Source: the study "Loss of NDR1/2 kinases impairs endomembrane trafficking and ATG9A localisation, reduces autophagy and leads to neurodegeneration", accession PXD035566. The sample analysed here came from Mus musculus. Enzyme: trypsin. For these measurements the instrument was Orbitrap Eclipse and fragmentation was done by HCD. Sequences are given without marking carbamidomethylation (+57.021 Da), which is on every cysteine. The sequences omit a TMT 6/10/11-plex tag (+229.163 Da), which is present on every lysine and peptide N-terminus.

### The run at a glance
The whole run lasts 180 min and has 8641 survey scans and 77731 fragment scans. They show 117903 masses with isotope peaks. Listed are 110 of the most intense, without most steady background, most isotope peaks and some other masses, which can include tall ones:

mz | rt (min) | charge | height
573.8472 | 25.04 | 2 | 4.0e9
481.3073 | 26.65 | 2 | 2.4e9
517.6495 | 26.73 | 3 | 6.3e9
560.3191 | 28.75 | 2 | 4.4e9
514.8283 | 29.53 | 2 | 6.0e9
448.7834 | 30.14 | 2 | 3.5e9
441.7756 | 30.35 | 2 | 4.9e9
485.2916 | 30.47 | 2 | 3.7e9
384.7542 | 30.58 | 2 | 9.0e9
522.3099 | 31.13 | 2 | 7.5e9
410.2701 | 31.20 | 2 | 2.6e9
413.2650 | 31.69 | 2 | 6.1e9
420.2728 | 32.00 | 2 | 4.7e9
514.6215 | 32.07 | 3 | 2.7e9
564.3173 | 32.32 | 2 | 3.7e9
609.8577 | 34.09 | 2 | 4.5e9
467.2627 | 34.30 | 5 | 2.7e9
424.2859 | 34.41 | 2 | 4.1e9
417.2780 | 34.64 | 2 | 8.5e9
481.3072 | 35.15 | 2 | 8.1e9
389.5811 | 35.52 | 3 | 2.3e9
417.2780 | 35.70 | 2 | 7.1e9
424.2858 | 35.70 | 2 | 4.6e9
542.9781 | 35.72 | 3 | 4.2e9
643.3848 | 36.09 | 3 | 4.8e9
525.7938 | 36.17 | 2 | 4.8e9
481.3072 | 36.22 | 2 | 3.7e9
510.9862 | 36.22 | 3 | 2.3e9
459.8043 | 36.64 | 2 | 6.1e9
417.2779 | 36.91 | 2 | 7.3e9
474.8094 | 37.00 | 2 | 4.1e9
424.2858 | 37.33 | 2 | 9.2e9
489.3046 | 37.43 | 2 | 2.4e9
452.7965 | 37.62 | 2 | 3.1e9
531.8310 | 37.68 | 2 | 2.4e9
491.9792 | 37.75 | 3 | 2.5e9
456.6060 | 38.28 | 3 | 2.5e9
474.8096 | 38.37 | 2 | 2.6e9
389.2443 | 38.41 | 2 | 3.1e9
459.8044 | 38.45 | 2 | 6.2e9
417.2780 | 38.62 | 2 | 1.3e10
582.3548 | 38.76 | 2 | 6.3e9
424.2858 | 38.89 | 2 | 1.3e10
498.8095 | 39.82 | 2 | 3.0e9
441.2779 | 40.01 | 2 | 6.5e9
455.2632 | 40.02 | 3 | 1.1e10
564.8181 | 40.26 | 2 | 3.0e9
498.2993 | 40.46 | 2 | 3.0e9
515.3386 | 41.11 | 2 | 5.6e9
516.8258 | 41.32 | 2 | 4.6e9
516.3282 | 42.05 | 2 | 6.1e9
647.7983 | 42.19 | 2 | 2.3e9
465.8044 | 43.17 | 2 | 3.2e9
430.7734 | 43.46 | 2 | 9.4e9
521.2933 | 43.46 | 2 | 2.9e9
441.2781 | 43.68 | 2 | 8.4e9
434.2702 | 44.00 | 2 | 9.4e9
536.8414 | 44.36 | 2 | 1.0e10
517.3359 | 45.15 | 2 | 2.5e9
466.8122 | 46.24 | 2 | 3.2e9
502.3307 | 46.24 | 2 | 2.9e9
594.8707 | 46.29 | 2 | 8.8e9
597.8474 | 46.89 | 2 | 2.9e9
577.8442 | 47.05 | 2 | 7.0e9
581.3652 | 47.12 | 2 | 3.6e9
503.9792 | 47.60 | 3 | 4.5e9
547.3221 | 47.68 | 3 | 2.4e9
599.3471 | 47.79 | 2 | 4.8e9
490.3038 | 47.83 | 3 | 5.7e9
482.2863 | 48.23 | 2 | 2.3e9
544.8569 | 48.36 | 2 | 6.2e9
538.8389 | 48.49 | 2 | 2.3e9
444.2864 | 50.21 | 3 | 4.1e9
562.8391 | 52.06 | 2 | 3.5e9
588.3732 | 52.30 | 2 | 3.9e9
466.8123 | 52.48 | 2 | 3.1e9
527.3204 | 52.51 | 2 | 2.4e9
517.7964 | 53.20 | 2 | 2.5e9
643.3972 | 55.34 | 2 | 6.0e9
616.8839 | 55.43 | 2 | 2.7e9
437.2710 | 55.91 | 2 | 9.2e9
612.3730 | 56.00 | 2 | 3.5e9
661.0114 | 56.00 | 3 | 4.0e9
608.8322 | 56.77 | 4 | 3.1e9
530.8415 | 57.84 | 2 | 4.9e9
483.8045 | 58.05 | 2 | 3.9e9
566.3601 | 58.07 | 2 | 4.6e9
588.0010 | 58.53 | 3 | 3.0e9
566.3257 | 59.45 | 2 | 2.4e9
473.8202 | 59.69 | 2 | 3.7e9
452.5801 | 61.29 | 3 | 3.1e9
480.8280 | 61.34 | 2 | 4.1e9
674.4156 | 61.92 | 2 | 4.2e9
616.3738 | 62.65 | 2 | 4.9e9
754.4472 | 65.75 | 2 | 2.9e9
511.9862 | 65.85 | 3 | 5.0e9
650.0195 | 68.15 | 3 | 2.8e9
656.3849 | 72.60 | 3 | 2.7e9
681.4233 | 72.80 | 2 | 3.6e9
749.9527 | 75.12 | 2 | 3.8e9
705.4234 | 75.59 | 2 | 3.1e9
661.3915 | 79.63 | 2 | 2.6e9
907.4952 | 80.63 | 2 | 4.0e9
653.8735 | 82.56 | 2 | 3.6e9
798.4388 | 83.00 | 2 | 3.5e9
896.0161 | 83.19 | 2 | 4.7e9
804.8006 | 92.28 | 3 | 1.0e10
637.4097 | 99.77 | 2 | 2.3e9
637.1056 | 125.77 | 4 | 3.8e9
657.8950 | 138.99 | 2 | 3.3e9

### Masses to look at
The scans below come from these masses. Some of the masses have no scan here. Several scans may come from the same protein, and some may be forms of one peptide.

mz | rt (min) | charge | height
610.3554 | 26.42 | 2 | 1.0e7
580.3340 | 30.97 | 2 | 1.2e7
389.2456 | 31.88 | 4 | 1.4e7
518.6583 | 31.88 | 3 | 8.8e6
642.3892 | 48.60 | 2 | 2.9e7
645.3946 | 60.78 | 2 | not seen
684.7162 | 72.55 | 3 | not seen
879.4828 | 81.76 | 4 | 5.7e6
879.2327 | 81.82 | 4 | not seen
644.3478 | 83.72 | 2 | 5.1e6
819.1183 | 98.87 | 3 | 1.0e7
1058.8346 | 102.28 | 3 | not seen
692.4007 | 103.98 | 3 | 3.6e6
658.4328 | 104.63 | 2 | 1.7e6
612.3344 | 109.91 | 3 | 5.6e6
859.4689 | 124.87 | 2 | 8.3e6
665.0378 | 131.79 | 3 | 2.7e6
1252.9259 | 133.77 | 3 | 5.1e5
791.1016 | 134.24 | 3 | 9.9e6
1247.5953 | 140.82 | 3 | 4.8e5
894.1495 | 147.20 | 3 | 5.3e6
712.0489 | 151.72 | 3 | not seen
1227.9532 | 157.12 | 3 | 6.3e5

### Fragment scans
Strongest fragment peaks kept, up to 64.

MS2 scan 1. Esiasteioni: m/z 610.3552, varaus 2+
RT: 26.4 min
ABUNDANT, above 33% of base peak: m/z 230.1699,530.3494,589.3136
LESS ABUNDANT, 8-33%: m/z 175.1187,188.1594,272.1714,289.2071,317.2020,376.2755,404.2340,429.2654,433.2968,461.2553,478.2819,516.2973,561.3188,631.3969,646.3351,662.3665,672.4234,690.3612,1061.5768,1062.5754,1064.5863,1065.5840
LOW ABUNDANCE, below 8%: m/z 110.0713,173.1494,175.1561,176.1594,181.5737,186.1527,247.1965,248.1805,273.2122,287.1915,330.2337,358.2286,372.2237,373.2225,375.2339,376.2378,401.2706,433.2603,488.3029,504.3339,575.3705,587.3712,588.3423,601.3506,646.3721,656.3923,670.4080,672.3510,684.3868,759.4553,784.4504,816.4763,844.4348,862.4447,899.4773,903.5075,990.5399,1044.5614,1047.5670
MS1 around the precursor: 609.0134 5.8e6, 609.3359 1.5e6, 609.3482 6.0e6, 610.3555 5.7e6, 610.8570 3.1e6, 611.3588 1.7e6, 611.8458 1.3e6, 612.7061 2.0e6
Suggested sequence: SSGQTPGK - 99%
Peak labels: tag ion 230.1699, a1 289.2071, b1 317.2020, a2 376.2378, y1 376.2755, b2 404.2340, a3 433.2603, y2 433.2968, b3 461.2553, y3 530.3494, a4 561.3188, b4 589.3136, precursor-H2O 2+ 601.3506, y4 631.3969, a5 662.3665, b5-H2O 672.3510, b5 690.3612, y5 759.4553, y6 816.4763, b7 844.4348, y7 903.5075

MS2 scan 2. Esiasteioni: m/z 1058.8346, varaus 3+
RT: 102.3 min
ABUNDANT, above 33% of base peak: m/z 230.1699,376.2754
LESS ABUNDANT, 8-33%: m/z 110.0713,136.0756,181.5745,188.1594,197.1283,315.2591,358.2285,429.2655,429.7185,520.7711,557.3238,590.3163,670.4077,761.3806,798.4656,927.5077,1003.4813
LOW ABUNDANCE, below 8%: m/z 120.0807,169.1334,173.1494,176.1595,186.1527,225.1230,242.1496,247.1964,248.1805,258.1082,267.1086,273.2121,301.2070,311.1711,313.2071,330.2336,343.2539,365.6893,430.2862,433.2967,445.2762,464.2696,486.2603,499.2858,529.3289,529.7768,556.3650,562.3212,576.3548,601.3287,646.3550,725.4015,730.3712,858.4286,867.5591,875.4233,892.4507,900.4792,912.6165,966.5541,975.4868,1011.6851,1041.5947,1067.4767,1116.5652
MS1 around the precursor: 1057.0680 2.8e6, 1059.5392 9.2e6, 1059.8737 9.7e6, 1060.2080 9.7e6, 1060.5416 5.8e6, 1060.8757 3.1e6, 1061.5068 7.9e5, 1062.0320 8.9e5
Suggested sequence: not identified

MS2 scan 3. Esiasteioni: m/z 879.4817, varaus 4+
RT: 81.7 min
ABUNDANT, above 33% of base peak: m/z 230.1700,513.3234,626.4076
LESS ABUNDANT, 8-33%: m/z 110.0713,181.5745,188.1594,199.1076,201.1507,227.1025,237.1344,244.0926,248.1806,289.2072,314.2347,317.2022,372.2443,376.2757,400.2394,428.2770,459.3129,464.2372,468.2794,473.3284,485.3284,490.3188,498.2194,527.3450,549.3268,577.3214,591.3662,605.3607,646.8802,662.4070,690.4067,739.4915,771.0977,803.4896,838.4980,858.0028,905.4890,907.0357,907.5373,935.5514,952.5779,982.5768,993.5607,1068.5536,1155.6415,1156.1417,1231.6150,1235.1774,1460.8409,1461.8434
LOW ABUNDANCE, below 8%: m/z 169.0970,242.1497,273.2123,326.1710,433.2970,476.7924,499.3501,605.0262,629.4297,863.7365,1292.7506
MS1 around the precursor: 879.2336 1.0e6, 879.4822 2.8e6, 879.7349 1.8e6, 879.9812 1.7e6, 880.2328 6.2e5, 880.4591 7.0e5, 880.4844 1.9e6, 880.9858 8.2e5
Suggested sequence: SM(+15.99)IILQDSAPEVGDVPRPAPAATPPERPK at M+1 - 50%; else SM(+15.99)IILQ(+0.98)DSAPEVGDVPRPAPAATPPERPK - 30%; else something else - 20%
Peak labels (best match): tag ion 230.1700, a1 289.2072, b1 317.2022, int PEV 326.1710, y1 376.2757, b2-CH4SO 400.2394, b2 464.2372, y6-NH3 2+ 468.2794, y2 473.3284, y6 2+ 476.7924, int PEVGD 498.2194, b3-CH4SO 513.3234, a3 549.3268, b3 577.3214, y15 3+ 605.0262, y15 3+ isotope 605.3607, b4-CH4SO 626.4076, y3 629.4297, y10 2+ 646.8802, a4 662.4070, b4 690.4067, b5-CH4SO 739.4915, b5 803.4896, y5-NH3 838.4980, y15 2+ 907.0357, y15 2+ isotope 907.5373, y6-NH3 935.5514, y6 952.5779, b7-CH4SO 982.5768, y20 2+ 1155.6415, y20 2+ isotope 1156.1417, y10 1292.7506, y12 1460.8409, y12 isotope 1461.8434

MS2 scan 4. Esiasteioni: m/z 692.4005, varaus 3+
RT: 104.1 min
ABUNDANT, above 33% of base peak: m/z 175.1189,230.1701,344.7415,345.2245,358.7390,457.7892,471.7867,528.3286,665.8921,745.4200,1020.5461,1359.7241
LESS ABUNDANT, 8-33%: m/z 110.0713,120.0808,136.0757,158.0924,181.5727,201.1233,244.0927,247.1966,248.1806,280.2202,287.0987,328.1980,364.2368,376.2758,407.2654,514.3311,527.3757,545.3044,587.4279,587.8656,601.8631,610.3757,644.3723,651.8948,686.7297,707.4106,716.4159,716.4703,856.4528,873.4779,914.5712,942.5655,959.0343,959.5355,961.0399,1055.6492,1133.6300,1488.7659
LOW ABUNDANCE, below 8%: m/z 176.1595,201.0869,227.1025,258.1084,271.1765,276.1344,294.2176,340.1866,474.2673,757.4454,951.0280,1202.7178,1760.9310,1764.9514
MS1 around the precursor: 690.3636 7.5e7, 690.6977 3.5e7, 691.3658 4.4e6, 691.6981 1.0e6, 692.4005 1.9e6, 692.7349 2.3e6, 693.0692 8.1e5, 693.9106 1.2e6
Suggested sequence: KEPELFQTVAEGLR - 99%
Peak labels: immonium F 120.0808, y1-NH3 158.0924, y1 175.1189, int AE 201.0869, int TV 201.1233, int EP 227.1025, tag ion 230.1701, int AEG 258.1084, y2-NH3 271.1765, int FQ 276.1344, b1 2+ 294.2176, y3-NH3 328.1980, int PEL 340.1866, y3 345.2245, b2 2+ 358.7390, b3 2+ 407.2654, b4 2+ 471.7867, y4 474.2673, b5 2+ 528.3286, y5 545.3044, b1 587.4279, b6 2+ 601.8631, y6 644.3723, b7 2+ 665.8921, precursor-NH3 3+ 686.7297, b8-H2O 2+ 707.4106, b8 2+ 716.4159, b2 716.4703, y7 745.4200, y8-NH3 856.4528, y8 873.4779, a4 914.5712, b4 942.5655, y9 1020.5461, b5 1055.6492, y10 1133.6300, b6 1202.7178, y12 1359.7241, y13 1488.7659

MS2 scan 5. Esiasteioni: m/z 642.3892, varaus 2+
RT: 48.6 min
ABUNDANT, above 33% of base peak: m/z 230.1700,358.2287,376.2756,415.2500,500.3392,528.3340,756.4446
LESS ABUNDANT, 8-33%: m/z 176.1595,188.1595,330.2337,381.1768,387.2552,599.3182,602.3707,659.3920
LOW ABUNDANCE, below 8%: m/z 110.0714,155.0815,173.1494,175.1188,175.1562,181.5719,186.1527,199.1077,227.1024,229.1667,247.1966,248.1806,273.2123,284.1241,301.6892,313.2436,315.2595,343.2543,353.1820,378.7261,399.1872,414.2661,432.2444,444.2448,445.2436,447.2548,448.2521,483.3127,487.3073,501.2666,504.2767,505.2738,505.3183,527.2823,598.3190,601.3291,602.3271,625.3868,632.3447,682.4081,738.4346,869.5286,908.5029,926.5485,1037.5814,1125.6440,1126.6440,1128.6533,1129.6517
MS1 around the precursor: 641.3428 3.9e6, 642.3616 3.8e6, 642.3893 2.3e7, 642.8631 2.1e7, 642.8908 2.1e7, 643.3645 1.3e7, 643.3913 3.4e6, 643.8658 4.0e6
Suggested sequence: QGLPGPEK - 99%
Peak labels: int PG 155.0815, int PE-CO 199.1077, int PE 227.1024, tag ion 230.1700, int GPE 284.1241, a1 330.2337, b1 358.2287, y1 376.2756, y5 2+ 378.7261, int PGPE 381.1768, a2 387.2552, b2 415.2500, y2-H2O 487.3073, a3 500.3392, y2 505.3183, b3 528.3340, y3 602.3707, b4 625.3868, y4 659.3920, b5 682.4081, y5-H2O 738.4346, y5 756.4446, y6 869.5286, b7 908.5029, y7 926.5485

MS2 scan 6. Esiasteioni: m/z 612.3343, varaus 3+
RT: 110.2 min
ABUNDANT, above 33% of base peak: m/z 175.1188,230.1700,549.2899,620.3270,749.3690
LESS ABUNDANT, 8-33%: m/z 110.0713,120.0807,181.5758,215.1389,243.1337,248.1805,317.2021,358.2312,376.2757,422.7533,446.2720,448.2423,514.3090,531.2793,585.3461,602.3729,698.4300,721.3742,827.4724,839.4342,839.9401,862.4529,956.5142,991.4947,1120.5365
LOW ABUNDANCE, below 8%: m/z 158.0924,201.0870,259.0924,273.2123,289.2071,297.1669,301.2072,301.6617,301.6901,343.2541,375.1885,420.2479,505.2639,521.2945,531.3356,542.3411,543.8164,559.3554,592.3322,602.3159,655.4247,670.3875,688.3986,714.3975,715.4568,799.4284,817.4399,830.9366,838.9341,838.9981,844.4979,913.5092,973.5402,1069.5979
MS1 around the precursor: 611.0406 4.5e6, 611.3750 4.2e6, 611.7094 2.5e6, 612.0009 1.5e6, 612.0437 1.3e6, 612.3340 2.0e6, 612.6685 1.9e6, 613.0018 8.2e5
Suggested sequence: SMTAELEELASIRR - 99%
Peak labels: y1-NH3 158.0924, y1 175.1188, int AE 201.0870, int EL-CO 215.1389, tag ion 230.1700, int EL 243.1337, int EE 259.0924, a1 289.2071, y5 2+ 301.6901, b1 317.2021, y6 2+ 358.2312, a2 420.2479, y7 2+ 422.7533, b2 448.2423, y4-NH3 514.3090, a3 521.2945, b3-H2O 531.2793, y4 531.3356, y9 2+ 543.8164, b3 549.2899, y5-NH3 585.3461, a4 592.3322, b4-H2O 602.3159, y5 602.3729, b4 620.3270, y6-NH3 698.4300, y6 715.4568, a5 721.3742, b5 749.3690, y7-NH3 827.4724, b13 2+ 830.9366, y7 844.4979, b6 862.4529, y8-NH3 956.5142, y8 973.5402, b7 991.4947, y9-NH3 1069.5979, b8 1120.5365

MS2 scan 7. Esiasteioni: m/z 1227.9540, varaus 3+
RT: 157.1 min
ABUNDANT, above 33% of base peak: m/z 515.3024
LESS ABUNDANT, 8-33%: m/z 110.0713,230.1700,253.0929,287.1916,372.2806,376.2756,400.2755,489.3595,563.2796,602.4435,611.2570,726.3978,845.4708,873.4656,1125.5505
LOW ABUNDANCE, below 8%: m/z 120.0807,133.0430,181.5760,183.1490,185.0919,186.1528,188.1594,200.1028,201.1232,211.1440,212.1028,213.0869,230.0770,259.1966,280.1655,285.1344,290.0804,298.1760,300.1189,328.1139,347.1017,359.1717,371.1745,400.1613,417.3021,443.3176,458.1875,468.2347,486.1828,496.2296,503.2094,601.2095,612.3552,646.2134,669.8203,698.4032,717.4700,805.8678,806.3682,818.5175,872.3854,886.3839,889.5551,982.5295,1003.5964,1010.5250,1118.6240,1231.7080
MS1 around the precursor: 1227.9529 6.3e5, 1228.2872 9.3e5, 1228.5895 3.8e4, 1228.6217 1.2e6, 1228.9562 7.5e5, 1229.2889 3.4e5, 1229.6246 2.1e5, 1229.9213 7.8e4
Suggested sequence: GLDPNFHDPDSGECPLSLAAQLDNATDLLK - 99%
Peak labels: immonium H 110.0713, immonium F 120.0807, immonium C(cam) 133.0430, int PL-CO 183.1490, int DP-CO 185.0919, int AQ 200.1028, int LS 201.1232, int PL 211.1440, int PN 212.1028, int DP 213.0869, int DN 230.0770, tag ion 230.1700, int HD 253.0929, a1 259.1966, int PLS-H2O 280.1655, int FH 285.1344, b1 287.1916, int EC 290.0804, int PLS 298.1760, int PDS 300.1189, int DPD 328.1139, int GEC 347.1017, int PNF 359.1717, int CPL 371.1745, a2 372.2806, y1 376.2756, int FHD 400.1613, b2 400.2755, int PDSGE 486.1828, y2 489.3595, int PNFH 496.2296, b3 515.3024, b8 2+ 563.2796, y3 602.4435, int PNFHD 611.2570, b4 612.3552, int PDSGEC 646.2134, a5 698.4032, y4 717.4700, b5 726.3978, b13 2+ 805.8678, b13 2+ isotope 806.3682, y5 818.5175, a6 845.4708, b6 873.4656, y6 889.5551, a7 982.5295, y7 1003.5964, b7 1010.5250, y8 1118.6240, b8 1125.5505, y9 1231.7080

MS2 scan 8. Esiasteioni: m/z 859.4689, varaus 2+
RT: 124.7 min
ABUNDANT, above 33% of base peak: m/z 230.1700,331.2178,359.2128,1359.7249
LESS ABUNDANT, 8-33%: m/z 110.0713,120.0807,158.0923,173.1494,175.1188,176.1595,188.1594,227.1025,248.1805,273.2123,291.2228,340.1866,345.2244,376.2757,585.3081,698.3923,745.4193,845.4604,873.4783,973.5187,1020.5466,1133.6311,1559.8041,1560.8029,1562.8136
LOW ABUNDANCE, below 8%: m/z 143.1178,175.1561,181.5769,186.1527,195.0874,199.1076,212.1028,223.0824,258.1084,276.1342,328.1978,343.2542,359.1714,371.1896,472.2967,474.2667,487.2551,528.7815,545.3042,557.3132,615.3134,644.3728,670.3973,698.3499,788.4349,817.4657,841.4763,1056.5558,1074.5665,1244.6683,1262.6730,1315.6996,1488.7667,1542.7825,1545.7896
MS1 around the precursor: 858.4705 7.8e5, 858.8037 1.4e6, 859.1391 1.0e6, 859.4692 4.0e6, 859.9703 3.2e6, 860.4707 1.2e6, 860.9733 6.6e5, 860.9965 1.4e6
Against scan 4, this peptide measures about 357.26 Da lighter. Shared peaks include that scan's y4, y5, y6, y7, y8, y9, y10 and y12. Shifted by that mass: scan 4's b2 to 359.2128 (b1 here), b4 to 585.3081 (b3 here), b5 to 698.3923 (b4 here), b6 to 845.4604 (b5 here).
Suggested sequence: EPELFQTVAEGLR - 99%
Peak labels: immonium F 120.0807, y1-NH3 158.0923, y1 175.1188, int PE-CO 199.1076, int PE 227.1025, tag ion 230.1700, int AEG 258.1084, int FQ 276.1342, y3-NH3 328.1978, a1 331.2178, int PEL 340.1866, y3 345.2244, b1 359.2128, int AEGL 371.1896, y4 474.2667, int PELF 487.2551, y5 545.3042, a3 557.3132, b3 585.3081, int PELFQ 615.3134, y6 644.3728, a4 670.3973, b4 698.3923, y7 745.4193, a5 817.4657, b5 845.4604, y8 873.4783, b6 973.5187, y9 1020.5466, b7-H2O 1056.5558, b7 1074.5665, y10 1133.6311, b9 1244.6683, y11 1262.6730, y12 1359.7249

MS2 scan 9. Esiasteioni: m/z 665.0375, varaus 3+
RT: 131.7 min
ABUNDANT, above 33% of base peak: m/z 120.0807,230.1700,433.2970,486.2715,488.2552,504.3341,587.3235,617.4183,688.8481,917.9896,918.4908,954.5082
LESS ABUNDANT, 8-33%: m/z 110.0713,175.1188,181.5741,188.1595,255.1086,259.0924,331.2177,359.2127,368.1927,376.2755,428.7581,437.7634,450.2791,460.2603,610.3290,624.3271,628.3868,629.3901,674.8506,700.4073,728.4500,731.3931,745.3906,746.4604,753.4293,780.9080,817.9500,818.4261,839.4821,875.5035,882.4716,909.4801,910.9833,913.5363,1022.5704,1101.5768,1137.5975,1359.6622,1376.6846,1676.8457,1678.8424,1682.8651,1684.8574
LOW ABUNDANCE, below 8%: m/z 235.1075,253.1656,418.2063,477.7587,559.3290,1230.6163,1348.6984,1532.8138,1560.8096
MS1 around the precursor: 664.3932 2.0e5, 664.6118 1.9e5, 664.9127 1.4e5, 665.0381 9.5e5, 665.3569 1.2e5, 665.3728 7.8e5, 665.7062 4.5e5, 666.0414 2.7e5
Suggested sequence: EEVLRDFEELAGK - 99%
Peak labels: immonium F 120.0807, tag ion 230.1700, int EE 259.0924, a1 331.2177, b1 359.2127, y1 376.2755, b5 2+ 428.7581, y2 433.2970, a2 460.2603, b6-NH3 2+ 477.7587, b6 2+ 486.2715, b2 488.2552, y3 504.3341, a3 559.3290, b3 587.3235, y4 617.4183, b8 2+ 624.3271, b9 2+ 688.8481, b4 700.4073, y5-H2O 728.4500, b10 2+ 745.3906, y5 746.4604, y11 2+ 753.4293, b11 2+ 780.9080, y12 2+ 817.9500, b5-NH3 839.4821, y6 875.5035, b6-NH3 954.5082, y7 1022.5704, b7-NH3 1101.5768, y8 1137.5975, b8-NH3 1230.6163, a9 1348.6984, b9-NH3 1359.6622, b9 1376.6846, a11 1532.8138, b11 1560.8096

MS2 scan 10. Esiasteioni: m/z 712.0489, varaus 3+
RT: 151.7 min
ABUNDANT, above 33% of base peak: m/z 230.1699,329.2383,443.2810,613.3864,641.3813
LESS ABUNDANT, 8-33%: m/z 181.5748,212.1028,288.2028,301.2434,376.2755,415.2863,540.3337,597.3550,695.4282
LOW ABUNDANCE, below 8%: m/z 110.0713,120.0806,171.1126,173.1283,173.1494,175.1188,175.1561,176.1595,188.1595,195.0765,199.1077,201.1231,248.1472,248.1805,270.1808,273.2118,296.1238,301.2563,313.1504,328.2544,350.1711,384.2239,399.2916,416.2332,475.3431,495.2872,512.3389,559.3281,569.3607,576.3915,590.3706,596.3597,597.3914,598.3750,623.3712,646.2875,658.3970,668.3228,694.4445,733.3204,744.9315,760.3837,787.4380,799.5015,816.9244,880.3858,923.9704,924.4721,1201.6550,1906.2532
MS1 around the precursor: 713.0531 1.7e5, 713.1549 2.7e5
Suggested sequence: ADDDSFARLDAILVDLR - 90%
Peak labels: immonium F 120.0806, y1 175.1188, tag ion 230.1699, a1 273.2118, y2 288.2028, b2 416.2332, b4 646.2875, b10 2+ 668.3228, b5 733.3204, y13 2+ 744.9315, b12 2+ 760.3837, y7 799.5015, b13 2+ 816.9244, b6 880.3858, b15 2+ 923.9704, b15 2+ isotope 924.4721

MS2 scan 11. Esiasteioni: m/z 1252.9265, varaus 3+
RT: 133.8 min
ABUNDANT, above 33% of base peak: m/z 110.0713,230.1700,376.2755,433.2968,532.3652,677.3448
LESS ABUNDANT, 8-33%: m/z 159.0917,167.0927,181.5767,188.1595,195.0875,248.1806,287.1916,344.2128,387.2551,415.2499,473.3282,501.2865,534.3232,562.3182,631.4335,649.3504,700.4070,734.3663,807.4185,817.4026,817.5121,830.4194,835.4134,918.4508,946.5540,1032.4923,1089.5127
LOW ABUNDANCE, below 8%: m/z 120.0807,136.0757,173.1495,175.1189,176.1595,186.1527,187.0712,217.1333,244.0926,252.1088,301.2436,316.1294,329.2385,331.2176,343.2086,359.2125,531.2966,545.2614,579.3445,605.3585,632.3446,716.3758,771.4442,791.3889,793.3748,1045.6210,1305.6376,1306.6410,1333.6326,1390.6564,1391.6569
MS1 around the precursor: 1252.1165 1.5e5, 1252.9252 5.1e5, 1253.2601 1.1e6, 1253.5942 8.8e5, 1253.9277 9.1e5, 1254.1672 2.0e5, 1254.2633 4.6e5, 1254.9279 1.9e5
Suggested sequence: GGAFDGTM(+15.99)NGPFGHGYGEGAGEGIDDVEWVVGK - 90%
Peak labels: immonium H 110.0713, immonium F 120.0807, immonium Y 136.0757, immonium W 159.0917, int GH-CO 167.0927, int GE 187.0712, int GH 195.0875, tag ion 230.1700, int GEG 244.0926, int GHG 252.1088, b1 287.1916, int EW 316.1294, b2 344.2128, y1 376.2755, a3 387.2551, b3 415.2499, y2 433.2968, y3 532.3652, a4 534.3232, b4 562.3182, y4 631.4335, a5 649.3504, b5 677.3448, b6 734.3663, y13-H2O 2+ 807.4185, b7-H2O 817.4026, y5 817.5121, b7 835.4134, b8-CH4SO 918.4508, y6 946.5540, b9-CH4SO 1032.4923, y7 1045.6210, b10-CH4SO 1089.5127, b12-CH4SO 1333.6326, b13-CH4SO 1390.6564, b13-CH4SO isotope 1391.6569

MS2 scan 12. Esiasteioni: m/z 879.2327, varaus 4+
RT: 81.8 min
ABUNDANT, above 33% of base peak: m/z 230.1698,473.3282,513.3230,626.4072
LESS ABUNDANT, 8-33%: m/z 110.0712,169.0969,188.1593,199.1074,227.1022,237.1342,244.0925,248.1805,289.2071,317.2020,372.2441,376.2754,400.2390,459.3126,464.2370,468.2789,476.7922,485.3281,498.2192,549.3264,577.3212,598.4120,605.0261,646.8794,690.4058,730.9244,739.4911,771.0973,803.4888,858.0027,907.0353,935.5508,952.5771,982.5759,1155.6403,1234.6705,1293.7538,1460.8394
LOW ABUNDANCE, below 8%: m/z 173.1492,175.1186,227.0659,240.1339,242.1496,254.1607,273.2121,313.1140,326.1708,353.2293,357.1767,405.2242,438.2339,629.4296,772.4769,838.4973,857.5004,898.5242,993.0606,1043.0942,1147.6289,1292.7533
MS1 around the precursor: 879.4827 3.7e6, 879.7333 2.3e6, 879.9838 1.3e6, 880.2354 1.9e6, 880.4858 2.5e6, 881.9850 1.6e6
Suggested sequence: SM(+15.99)IILQDSAPEVGDVPRPAPAATPPERPK - 99%
Peak labels: int AP 169.0969, int TP 199.1074, int PE 227.1022, tag ion 230.1698, int APA 240.1339, int LQ 242.1496, int QD 244.0925, int PR 254.1607, a1 289.2071, b1 317.2020, int PEV 326.1708, int VPR 353.2293, int LQD 357.1767, y1 376.2754, b2-CH4SO 400.2390, int PAATP 438.2339, b2 464.2370, y6-NH3 2+ 468.2789, y2 473.3282, y6 2+ 476.7922, int PEVGD 498.2192, b3-CH4SO 513.3230, a3 549.3264, b3 577.3212, y15 3+ 605.0261, b4-CH4SO 626.4072, y3 629.4296, y10 2+ 646.8794, b4 690.4058, y12 2+ 730.9244, b5-CH4SO 739.4911, b5 803.4888, y5-NH3 838.4973, y14 2+ 857.5004, y14 2+ isotope 858.0027, y15-NH3 2+ 898.5242, y15 2+ 907.0353, y6-NH3 935.5508, y6 952.5771, b7-CH4SO 982.5759, y17 2+ 993.0606, y20 2+ 1155.6403, y22 2+ 1234.6705, y10 1292.7533, y10 isotope 1293.7538, y12 1460.8394

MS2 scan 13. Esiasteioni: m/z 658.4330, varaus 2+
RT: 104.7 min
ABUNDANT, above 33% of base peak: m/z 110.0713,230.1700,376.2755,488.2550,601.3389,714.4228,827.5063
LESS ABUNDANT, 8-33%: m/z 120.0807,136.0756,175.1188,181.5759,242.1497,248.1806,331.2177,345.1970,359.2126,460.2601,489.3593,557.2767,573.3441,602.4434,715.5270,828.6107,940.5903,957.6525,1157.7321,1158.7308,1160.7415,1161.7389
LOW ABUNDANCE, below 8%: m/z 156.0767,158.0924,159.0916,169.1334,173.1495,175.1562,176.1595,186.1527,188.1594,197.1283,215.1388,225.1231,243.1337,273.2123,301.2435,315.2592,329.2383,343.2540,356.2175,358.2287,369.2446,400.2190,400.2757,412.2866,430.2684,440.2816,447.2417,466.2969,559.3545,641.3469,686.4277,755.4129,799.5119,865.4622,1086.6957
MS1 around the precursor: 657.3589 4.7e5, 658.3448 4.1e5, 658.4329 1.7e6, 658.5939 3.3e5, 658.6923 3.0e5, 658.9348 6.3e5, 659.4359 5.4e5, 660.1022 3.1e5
Suggested sequence: EEILLIK - 99%
Peak labels: int EI-CO 215.1388, int EI-H2O 225.1231, tag ion 230.1700, int EI 243.1337, a1 331.2177, int EIL 356.2175, b1 359.2126, y1 376.2755, a2 460.2601, b2 488.2550, y2 489.3593, a3 573.3441, b3 601.3389, y3 602.4434, a4 686.4277, b4 714.4228, y4 715.5270, a5 799.5119, b5 827.5063, y5 828.6107, b6 940.5903, y6 957.6525

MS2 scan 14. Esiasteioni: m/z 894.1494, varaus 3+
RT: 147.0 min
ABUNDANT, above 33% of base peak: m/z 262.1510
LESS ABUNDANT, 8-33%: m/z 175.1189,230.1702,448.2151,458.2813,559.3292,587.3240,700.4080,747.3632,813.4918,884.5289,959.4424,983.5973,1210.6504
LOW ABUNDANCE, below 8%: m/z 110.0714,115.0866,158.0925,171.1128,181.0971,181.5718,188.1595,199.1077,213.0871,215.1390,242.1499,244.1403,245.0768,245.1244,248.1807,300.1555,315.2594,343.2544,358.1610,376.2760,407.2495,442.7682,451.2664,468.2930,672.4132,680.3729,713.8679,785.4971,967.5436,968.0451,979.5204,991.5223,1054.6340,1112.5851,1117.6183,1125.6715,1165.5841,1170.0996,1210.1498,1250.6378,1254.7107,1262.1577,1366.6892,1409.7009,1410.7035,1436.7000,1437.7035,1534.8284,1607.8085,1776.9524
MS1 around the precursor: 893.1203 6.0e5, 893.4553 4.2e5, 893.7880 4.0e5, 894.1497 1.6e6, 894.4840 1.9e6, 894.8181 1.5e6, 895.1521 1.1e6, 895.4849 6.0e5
Suggested sequence: LDEILAVAAEPTLRPDIADADSR - 99%
Peak labels: y1-NH3 158.0925, int AV 171.1128, y1 175.1189, int PT-H2O 181.0971, int PT 199.1077, int PD 213.0871, int TL 215.1390, tag ion 230.1702, int AVA 242.1499, y2-H2O 244.1403, int DE 245.0768, y2-NH3 245.1244, y2 262.1510, int DIA 300.1555, a1 315.2594, b1 343.2544, int DEI 358.1610, y4 448.2151, b2 458.2813, int PTLR 468.2930, a3 559.3292, b3 587.3240, a4 672.4132, int PTLRPD 680.3729, b4 700.4080, y13 2+ 713.8679, y7 747.3632, a5 785.4971, b5 813.4918, b6 884.5289, y9 959.4424, b16 2+ 967.5436, b16 2+ isotope 968.0451, b7 983.5973, b8 1054.6340, b9 1125.6715, b21 2+ 1210.1498, b10 1254.7107, y13-NH3 1409.7009, y13-NH3 isotope 1410.7035

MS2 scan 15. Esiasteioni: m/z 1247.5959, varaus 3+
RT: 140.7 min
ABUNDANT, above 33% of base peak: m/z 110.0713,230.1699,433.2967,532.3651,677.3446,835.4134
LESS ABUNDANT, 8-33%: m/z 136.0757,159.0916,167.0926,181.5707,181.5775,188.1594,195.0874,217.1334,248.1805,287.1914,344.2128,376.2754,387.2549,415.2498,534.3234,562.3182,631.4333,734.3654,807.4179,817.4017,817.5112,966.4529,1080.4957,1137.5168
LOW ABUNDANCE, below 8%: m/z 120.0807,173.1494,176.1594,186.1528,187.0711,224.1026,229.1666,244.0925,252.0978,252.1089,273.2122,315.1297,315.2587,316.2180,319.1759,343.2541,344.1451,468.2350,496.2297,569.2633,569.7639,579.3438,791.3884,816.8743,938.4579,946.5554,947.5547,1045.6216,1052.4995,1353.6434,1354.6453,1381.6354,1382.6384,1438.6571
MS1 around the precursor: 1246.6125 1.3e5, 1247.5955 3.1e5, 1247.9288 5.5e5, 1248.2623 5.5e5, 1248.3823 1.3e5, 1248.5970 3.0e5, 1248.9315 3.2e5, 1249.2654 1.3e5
Relative to scan 11, this peptide measures about 15.99 Da lighter. The peaks in common include that scan's b7, y1, y2, y3, y4, y5, y6 and y7.
Suggested sequence: GGAFDGTMNGPFGHGYGEGAGEGIDDVEWVVGK - 99%
Peak labels: immonium H 110.0713, immonium F 120.0807, immonium Y 136.0757, immonium W 159.0916, int GH-CO 167.0926, int GE 187.0711, int GH 195.0874, tag ion 230.1699, int GEG 244.0925, int GHG 252.1089, b1 287.1914, int GEGA 315.1297, y4 2+ 316.2180, int IDD 344.1451, b2 344.2128, y1 376.2754, a3 387.2549, b3 415.2498, y2 433.2967, int PFGHG 496.2297, y3 532.3651, a4 534.3234, b4 562.3182, y4 631.4333, b5 677.3446, b6 734.3654, y13-H2O 2+ 807.4179, b15 2+ 816.8743, b7-H2O 817.4017, y5 817.5112, b7 835.4134, a8 938.4579, y6 946.5554, y6 isotope 947.5547, b8 966.4529, y7 1045.6216, a9 1052.4995, b9 1080.4957, b10 1137.5168, a12 1353.6434, a12 isotope 1354.6453, b12 1381.6354, b12 isotope 1382.6384, b13 1438.6571

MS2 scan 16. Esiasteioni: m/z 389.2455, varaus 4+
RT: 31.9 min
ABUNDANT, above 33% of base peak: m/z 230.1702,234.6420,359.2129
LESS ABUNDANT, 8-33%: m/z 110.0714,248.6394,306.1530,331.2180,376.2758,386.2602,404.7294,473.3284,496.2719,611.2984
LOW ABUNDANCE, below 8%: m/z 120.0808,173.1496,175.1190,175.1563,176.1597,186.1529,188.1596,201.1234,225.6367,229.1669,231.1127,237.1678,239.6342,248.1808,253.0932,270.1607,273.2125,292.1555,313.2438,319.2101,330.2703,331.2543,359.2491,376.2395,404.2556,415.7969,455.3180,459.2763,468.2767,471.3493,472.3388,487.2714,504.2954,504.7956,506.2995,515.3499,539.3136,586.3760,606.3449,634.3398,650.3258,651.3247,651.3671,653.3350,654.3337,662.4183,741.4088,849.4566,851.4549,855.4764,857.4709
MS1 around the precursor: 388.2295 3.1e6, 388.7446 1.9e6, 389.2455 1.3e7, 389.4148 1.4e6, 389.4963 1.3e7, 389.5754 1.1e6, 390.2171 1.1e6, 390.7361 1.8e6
Suggested sequence: EHDLKPK - 99%
Peak labels: immonium H 110.0714, tag ion 230.1702, y2 2+ 237.1678, b2-H2O 2+ 239.6342, b2 2+ 248.6394, int HD 253.0932, b3 2+ 306.1530, a1 331.2180, b1 359.2129, y1-NH3 359.2491, y1 376.2758, y3 2+ 415.7969, y2-H2O 455.3180, a2 468.2767, int LK 471.3493, y4 2+ 472.3388, y2 473.3284, b2 496.2719, int DLK 586.3760, b3 611.2984

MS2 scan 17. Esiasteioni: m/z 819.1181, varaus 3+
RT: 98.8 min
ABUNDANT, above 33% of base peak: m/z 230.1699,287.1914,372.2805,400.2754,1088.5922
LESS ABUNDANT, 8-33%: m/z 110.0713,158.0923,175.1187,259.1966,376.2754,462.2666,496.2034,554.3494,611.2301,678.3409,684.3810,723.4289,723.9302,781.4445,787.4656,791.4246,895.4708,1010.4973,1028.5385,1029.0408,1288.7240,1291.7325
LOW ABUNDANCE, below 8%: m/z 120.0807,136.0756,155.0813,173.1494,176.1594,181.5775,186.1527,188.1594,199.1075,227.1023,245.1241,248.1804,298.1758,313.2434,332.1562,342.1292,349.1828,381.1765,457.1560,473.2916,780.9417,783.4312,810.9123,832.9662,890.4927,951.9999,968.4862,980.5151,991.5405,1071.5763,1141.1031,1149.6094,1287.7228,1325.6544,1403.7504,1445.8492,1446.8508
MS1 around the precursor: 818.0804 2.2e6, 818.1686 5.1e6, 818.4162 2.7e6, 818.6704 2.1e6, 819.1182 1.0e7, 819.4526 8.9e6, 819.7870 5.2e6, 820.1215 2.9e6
Suggested sequence: GLPGPEDDKPTVISELSSR - 99%
Peak labels: int PG 155.0813, y1-NH3 158.0923, y1 175.1187, int PT 199.1075, int PE 227.1023, tag ion 230.1699, y2-NH3 245.1241, a1 259.1966, b1 287.1914, int PTV 298.1758, y3-NH3 332.1562, int PED 342.1292, y3 349.1828, a2 372.2805, int PGPE 381.1765, b2 400.2754, int PEDD 457.1560, y4 462.2666, int DK 473.2916, int PGPED 496.2034, b4 554.3494, int PGPEDD 611.2301, y6 678.3409, b9 2+ 684.3810, y11 2+ 723.4289, y11 2+ isotope 723.9302, y12 2+ 780.9417, y12 2+ isotope 781.4445, b11 2+ 783.4312, y7 791.4246, b12 2+ 832.9662, y8 890.4927, b7 895.4708, y9 991.5405, b8 1010.4973, y17 2+ 1028.5385, y17 2+ isotope 1029.0408, y10-NH3 1071.5763, y10 1088.5922, y11 1445.8492, y11 isotope 1446.8508

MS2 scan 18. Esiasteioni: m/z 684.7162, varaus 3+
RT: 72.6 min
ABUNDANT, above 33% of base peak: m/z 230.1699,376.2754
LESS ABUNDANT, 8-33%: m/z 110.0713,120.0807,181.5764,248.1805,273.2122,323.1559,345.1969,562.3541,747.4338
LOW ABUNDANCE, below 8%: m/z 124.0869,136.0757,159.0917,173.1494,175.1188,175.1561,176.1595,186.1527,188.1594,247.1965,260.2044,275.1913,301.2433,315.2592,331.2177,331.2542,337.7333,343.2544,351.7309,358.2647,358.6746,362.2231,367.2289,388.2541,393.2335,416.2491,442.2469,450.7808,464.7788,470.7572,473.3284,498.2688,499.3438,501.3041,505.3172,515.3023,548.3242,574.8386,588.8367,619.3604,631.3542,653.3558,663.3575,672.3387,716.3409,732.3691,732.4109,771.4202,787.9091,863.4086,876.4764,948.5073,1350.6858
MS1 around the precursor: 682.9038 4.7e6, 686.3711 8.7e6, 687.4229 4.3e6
Suggested sequence: DKPETFEGQWK - 99%
Peak labels: immonium F 120.0807, immonium W 159.0917, tag ion 230.1699, b1 345.1969, b2 2+ 351.7309, y1-H2O 358.2647, y1 376.2754, b4 2+ 464.7788, b5 2+ 515.3023, y2 562.3541, b6 2+ 588.8367, b7 2+ 653.3558, y4 747.4338, y5 876.4764, y9 1350.6858

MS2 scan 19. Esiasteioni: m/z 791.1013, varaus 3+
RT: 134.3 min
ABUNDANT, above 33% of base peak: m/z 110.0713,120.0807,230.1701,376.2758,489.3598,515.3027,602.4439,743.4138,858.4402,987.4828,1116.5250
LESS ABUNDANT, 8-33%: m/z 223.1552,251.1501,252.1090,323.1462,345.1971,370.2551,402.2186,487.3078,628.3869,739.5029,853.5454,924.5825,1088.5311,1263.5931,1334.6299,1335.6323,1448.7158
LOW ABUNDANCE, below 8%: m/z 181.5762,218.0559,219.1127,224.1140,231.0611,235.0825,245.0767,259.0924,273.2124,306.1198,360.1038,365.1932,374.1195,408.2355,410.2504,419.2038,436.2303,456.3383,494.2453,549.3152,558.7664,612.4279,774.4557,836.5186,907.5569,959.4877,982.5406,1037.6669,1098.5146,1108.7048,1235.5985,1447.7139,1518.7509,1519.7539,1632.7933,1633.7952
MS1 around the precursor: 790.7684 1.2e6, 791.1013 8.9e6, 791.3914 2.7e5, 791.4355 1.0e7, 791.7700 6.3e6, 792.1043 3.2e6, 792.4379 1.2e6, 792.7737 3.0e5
Suggested sequence: DGLLDDEEFALANHLIK - 99%
Peak labels: immonium H 110.0713, immonium F 120.0807, int FA 219.1127, int HL-CO 223.1552, int NH-CO 224.1140, tag ion 230.1701, int DD 231.0611, int DE 245.0767, int HL 251.1501, int NH 252.1090, int EE 259.0924, int ANH 323.1462, b1 345.1971, int DDE 360.1038, int NHL 365.1932, y4 2+ 370.2551, int DEE 374.1195, y1 376.2758, b2 402.2186, int LANH 436.2303, a3 487.3078, y2 489.3598, b3 515.3027, y3 602.4439, b4 628.3869, y4 739.5029, b5 743.4138, y5-NH3 836.5186, y5 853.5454, b6 858.4402, y6-NH3 907.5569, y6 924.5825, a7 959.4877, b7 987.4828, y7 1037.6669, a8 1088.5311, b8-H2O 1098.5146, y8 1108.7048, b8 1116.5250, a9 1235.5985, b9 1263.5931, b10 1334.6299, b10 isotope 1335.6323, b11 1447.7139, b11 isotope 1448.7158, b12 1518.7509, b12 isotope 1519.7539, b13 1632.7933, b13 isotope 1633.7952

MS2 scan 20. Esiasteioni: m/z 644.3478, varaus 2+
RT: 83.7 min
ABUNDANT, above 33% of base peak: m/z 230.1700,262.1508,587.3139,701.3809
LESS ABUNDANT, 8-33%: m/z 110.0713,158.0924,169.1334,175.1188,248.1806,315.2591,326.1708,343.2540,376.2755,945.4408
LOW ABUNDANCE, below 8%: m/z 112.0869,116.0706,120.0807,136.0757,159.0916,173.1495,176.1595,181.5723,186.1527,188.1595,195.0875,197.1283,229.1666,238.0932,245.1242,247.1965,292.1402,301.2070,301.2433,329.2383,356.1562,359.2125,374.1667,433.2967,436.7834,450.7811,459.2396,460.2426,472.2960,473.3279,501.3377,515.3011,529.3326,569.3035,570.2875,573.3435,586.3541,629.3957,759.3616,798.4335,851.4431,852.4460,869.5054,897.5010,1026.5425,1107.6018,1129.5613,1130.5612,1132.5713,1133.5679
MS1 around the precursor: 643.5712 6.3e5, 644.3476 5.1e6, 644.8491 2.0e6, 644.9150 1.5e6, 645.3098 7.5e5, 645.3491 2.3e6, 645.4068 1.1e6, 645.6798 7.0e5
Suggested sequence: LWGDPVESR - 99%
Peak labels: immonium R-NH3 112.0869, y1-NH3 158.0924, immonium W 159.0916, int PV-CO 169.1334, y1 175.1188, int PV 197.1283, tag ion 230.1700, y2-NH3 245.1242, y2 262.1508, a1 315.2591, int PVE 326.1708, b1 343.2540, y3-NH3 374.1667, a2 501.3377, b2 529.3326, y5-H2O 569.3035, y5-NH3 570.2875, b3 586.3541, y5 587.3139, b4 701.3809, y7 759.3616, b5 798.4335, a6 869.5054, b6 897.5010, y8 945.4408, b7 1026.5425

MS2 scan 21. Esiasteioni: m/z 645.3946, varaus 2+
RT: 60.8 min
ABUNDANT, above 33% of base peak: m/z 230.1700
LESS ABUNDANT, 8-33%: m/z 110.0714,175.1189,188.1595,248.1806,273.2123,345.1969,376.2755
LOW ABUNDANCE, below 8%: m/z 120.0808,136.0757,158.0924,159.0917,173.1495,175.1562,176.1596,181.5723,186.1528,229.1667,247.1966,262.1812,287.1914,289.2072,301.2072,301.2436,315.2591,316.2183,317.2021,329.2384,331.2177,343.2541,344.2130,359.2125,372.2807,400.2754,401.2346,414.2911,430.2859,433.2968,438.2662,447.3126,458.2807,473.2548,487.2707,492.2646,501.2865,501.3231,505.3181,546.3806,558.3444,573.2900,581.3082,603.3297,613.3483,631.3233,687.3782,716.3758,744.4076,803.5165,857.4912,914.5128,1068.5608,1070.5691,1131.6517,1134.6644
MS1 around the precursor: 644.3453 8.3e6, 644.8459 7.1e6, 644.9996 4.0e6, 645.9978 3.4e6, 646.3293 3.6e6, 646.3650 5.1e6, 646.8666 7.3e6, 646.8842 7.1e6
Suggested sequence: EQGSLLGK - 99%
Peak labels: tag ion 230.1700, a1 331.2177, b1 359.2125, y1 376.2755, y2 433.2968, b2 487.2707, y3 546.3806, a4 603.3297, b4 631.3233, b5 744.4076, y6 803.5165, b6 857.4912, b7 914.5128

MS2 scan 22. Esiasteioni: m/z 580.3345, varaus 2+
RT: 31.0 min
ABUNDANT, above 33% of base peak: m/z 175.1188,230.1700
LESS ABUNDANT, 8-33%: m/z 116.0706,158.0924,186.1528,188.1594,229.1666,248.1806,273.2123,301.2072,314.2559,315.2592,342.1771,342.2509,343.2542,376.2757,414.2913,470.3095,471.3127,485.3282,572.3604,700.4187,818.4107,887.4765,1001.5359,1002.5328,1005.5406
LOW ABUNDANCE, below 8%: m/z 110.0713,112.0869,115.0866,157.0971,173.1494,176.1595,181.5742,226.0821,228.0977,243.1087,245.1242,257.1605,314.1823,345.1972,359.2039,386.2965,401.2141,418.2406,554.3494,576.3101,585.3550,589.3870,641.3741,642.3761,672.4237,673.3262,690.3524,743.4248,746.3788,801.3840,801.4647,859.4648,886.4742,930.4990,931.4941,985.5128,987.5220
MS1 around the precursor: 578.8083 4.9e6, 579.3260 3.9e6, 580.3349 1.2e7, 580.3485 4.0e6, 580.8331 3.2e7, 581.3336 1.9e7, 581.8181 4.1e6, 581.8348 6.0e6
Suggested sequence: ALASQTPSR - 99%
Peak labels: immonium R-NH3 112.0869, y1-NH3 158.0924, y1 175.1188, tag ion 230.1700, y2-NH3 245.1242, a1 273.2123, b1 301.2072, y3-NH3 342.1771, y3 359.2039, a2 386.2965, b2 414.2913, b3 485.3282, b4-H2O 554.3494, b4 572.3604, a5 672.4237, b5 700.4187, y7 746.3788, b6 801.4647, y8 859.4648
Probable co-eluting peptide: IQNGTSGVR, charge 2, m/z 580.83; its peaks: y4 418.2406, b2 471.3127, y6 576.3101, b3 585.3550, b4 642.3761, y7 690.3524, b5 743.4248, y8 818.4107, b7 887.4765

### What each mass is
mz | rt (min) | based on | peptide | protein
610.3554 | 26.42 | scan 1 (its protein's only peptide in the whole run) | SSGQTPGK | Slc9a9 (rests on one peptide)
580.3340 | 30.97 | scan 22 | ALASQTPSR | Shank3
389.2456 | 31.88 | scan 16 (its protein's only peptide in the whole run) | EHDLKPK | Mrpl52 (rests on one peptide)
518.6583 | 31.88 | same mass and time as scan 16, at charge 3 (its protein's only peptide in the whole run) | EHDLKPK | Mrpl52 (rests on one peptide)
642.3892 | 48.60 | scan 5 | QGLPGPEK | Shank3
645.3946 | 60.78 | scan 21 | EQGSLLGK | Cad
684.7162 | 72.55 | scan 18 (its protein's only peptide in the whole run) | DKPETFEGQWK | Msmo1 (rests on one peptide)
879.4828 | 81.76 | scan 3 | SM(+15.99)IILQDSAPEVGDVPRPAPAATPPERPK at M+1 (uncertain) | Shank3, if the peptide is right
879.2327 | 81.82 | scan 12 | SM(+15.99)IILQDSAPEVGDVPRPAPAATPPERPK | Shank3
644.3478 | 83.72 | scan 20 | LWGDPVESR | Shank3
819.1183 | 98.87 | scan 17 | GLPGPEDDKPTVISELSSR | Shank3
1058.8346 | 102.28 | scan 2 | no label | -
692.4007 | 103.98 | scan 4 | KEPELFQTVAEGLR | Ehd1
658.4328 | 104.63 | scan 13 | EEILLIK | Cad
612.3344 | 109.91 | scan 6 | SMTAELEELASIRR | Shank3
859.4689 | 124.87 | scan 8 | EPELFQTVAEGLR | Ehd1
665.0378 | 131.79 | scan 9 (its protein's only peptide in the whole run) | EEVLRDFEELAGK | Thumpd3 (rests on one peptide)
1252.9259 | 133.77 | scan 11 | GGAFDGTM(+15.99)NGPFGHGYGEGAGEGIDDVEWVVGK | Ehd1
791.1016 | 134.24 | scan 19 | DGLLDDEEFALANHLIK | Ehd1
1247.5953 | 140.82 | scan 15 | GGAFDGTMNGPFGHGYGEGAGEGIDDVEWVVGK | Ehd1
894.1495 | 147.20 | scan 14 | LDEILAVAAEPTLRPDIADADSR | Shank3
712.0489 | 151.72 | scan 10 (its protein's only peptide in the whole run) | ADDDSFARLDAILVDLR | B3galt6 (rests on one peptide)
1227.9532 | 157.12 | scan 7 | GLDPNFHDPDSGECPLSLAAQLDNATDLLK | Shank3

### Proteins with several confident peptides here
- Scans 4, 8, 11, 15 and 19: 4 peptides of EH domain-containing protein 1 (Ehd1, Q9WVK4). These scans cover residues 13-26, 411-443 and 493-509 of its 534 residues.
- Scans 5, 6, 7, 12, 14, 17, 20 and 22: 8 peptides of SH3 and multiple ankyrin repeat domains protein 3 (Shank3, Q4ACU6). These scans cover residues 138-167, 694-707, 713-735, 760-767, 890-918, 1119-1127 and 1473-1500 of its 1730 residues. Scan 3 may belong here too.
- Scans 13 and 21: 2 peptides of Multifunctional protein CAD (Cad, B2RQC6). These scans cover residues 130-137 and 1619-1625 of its 2225 residues.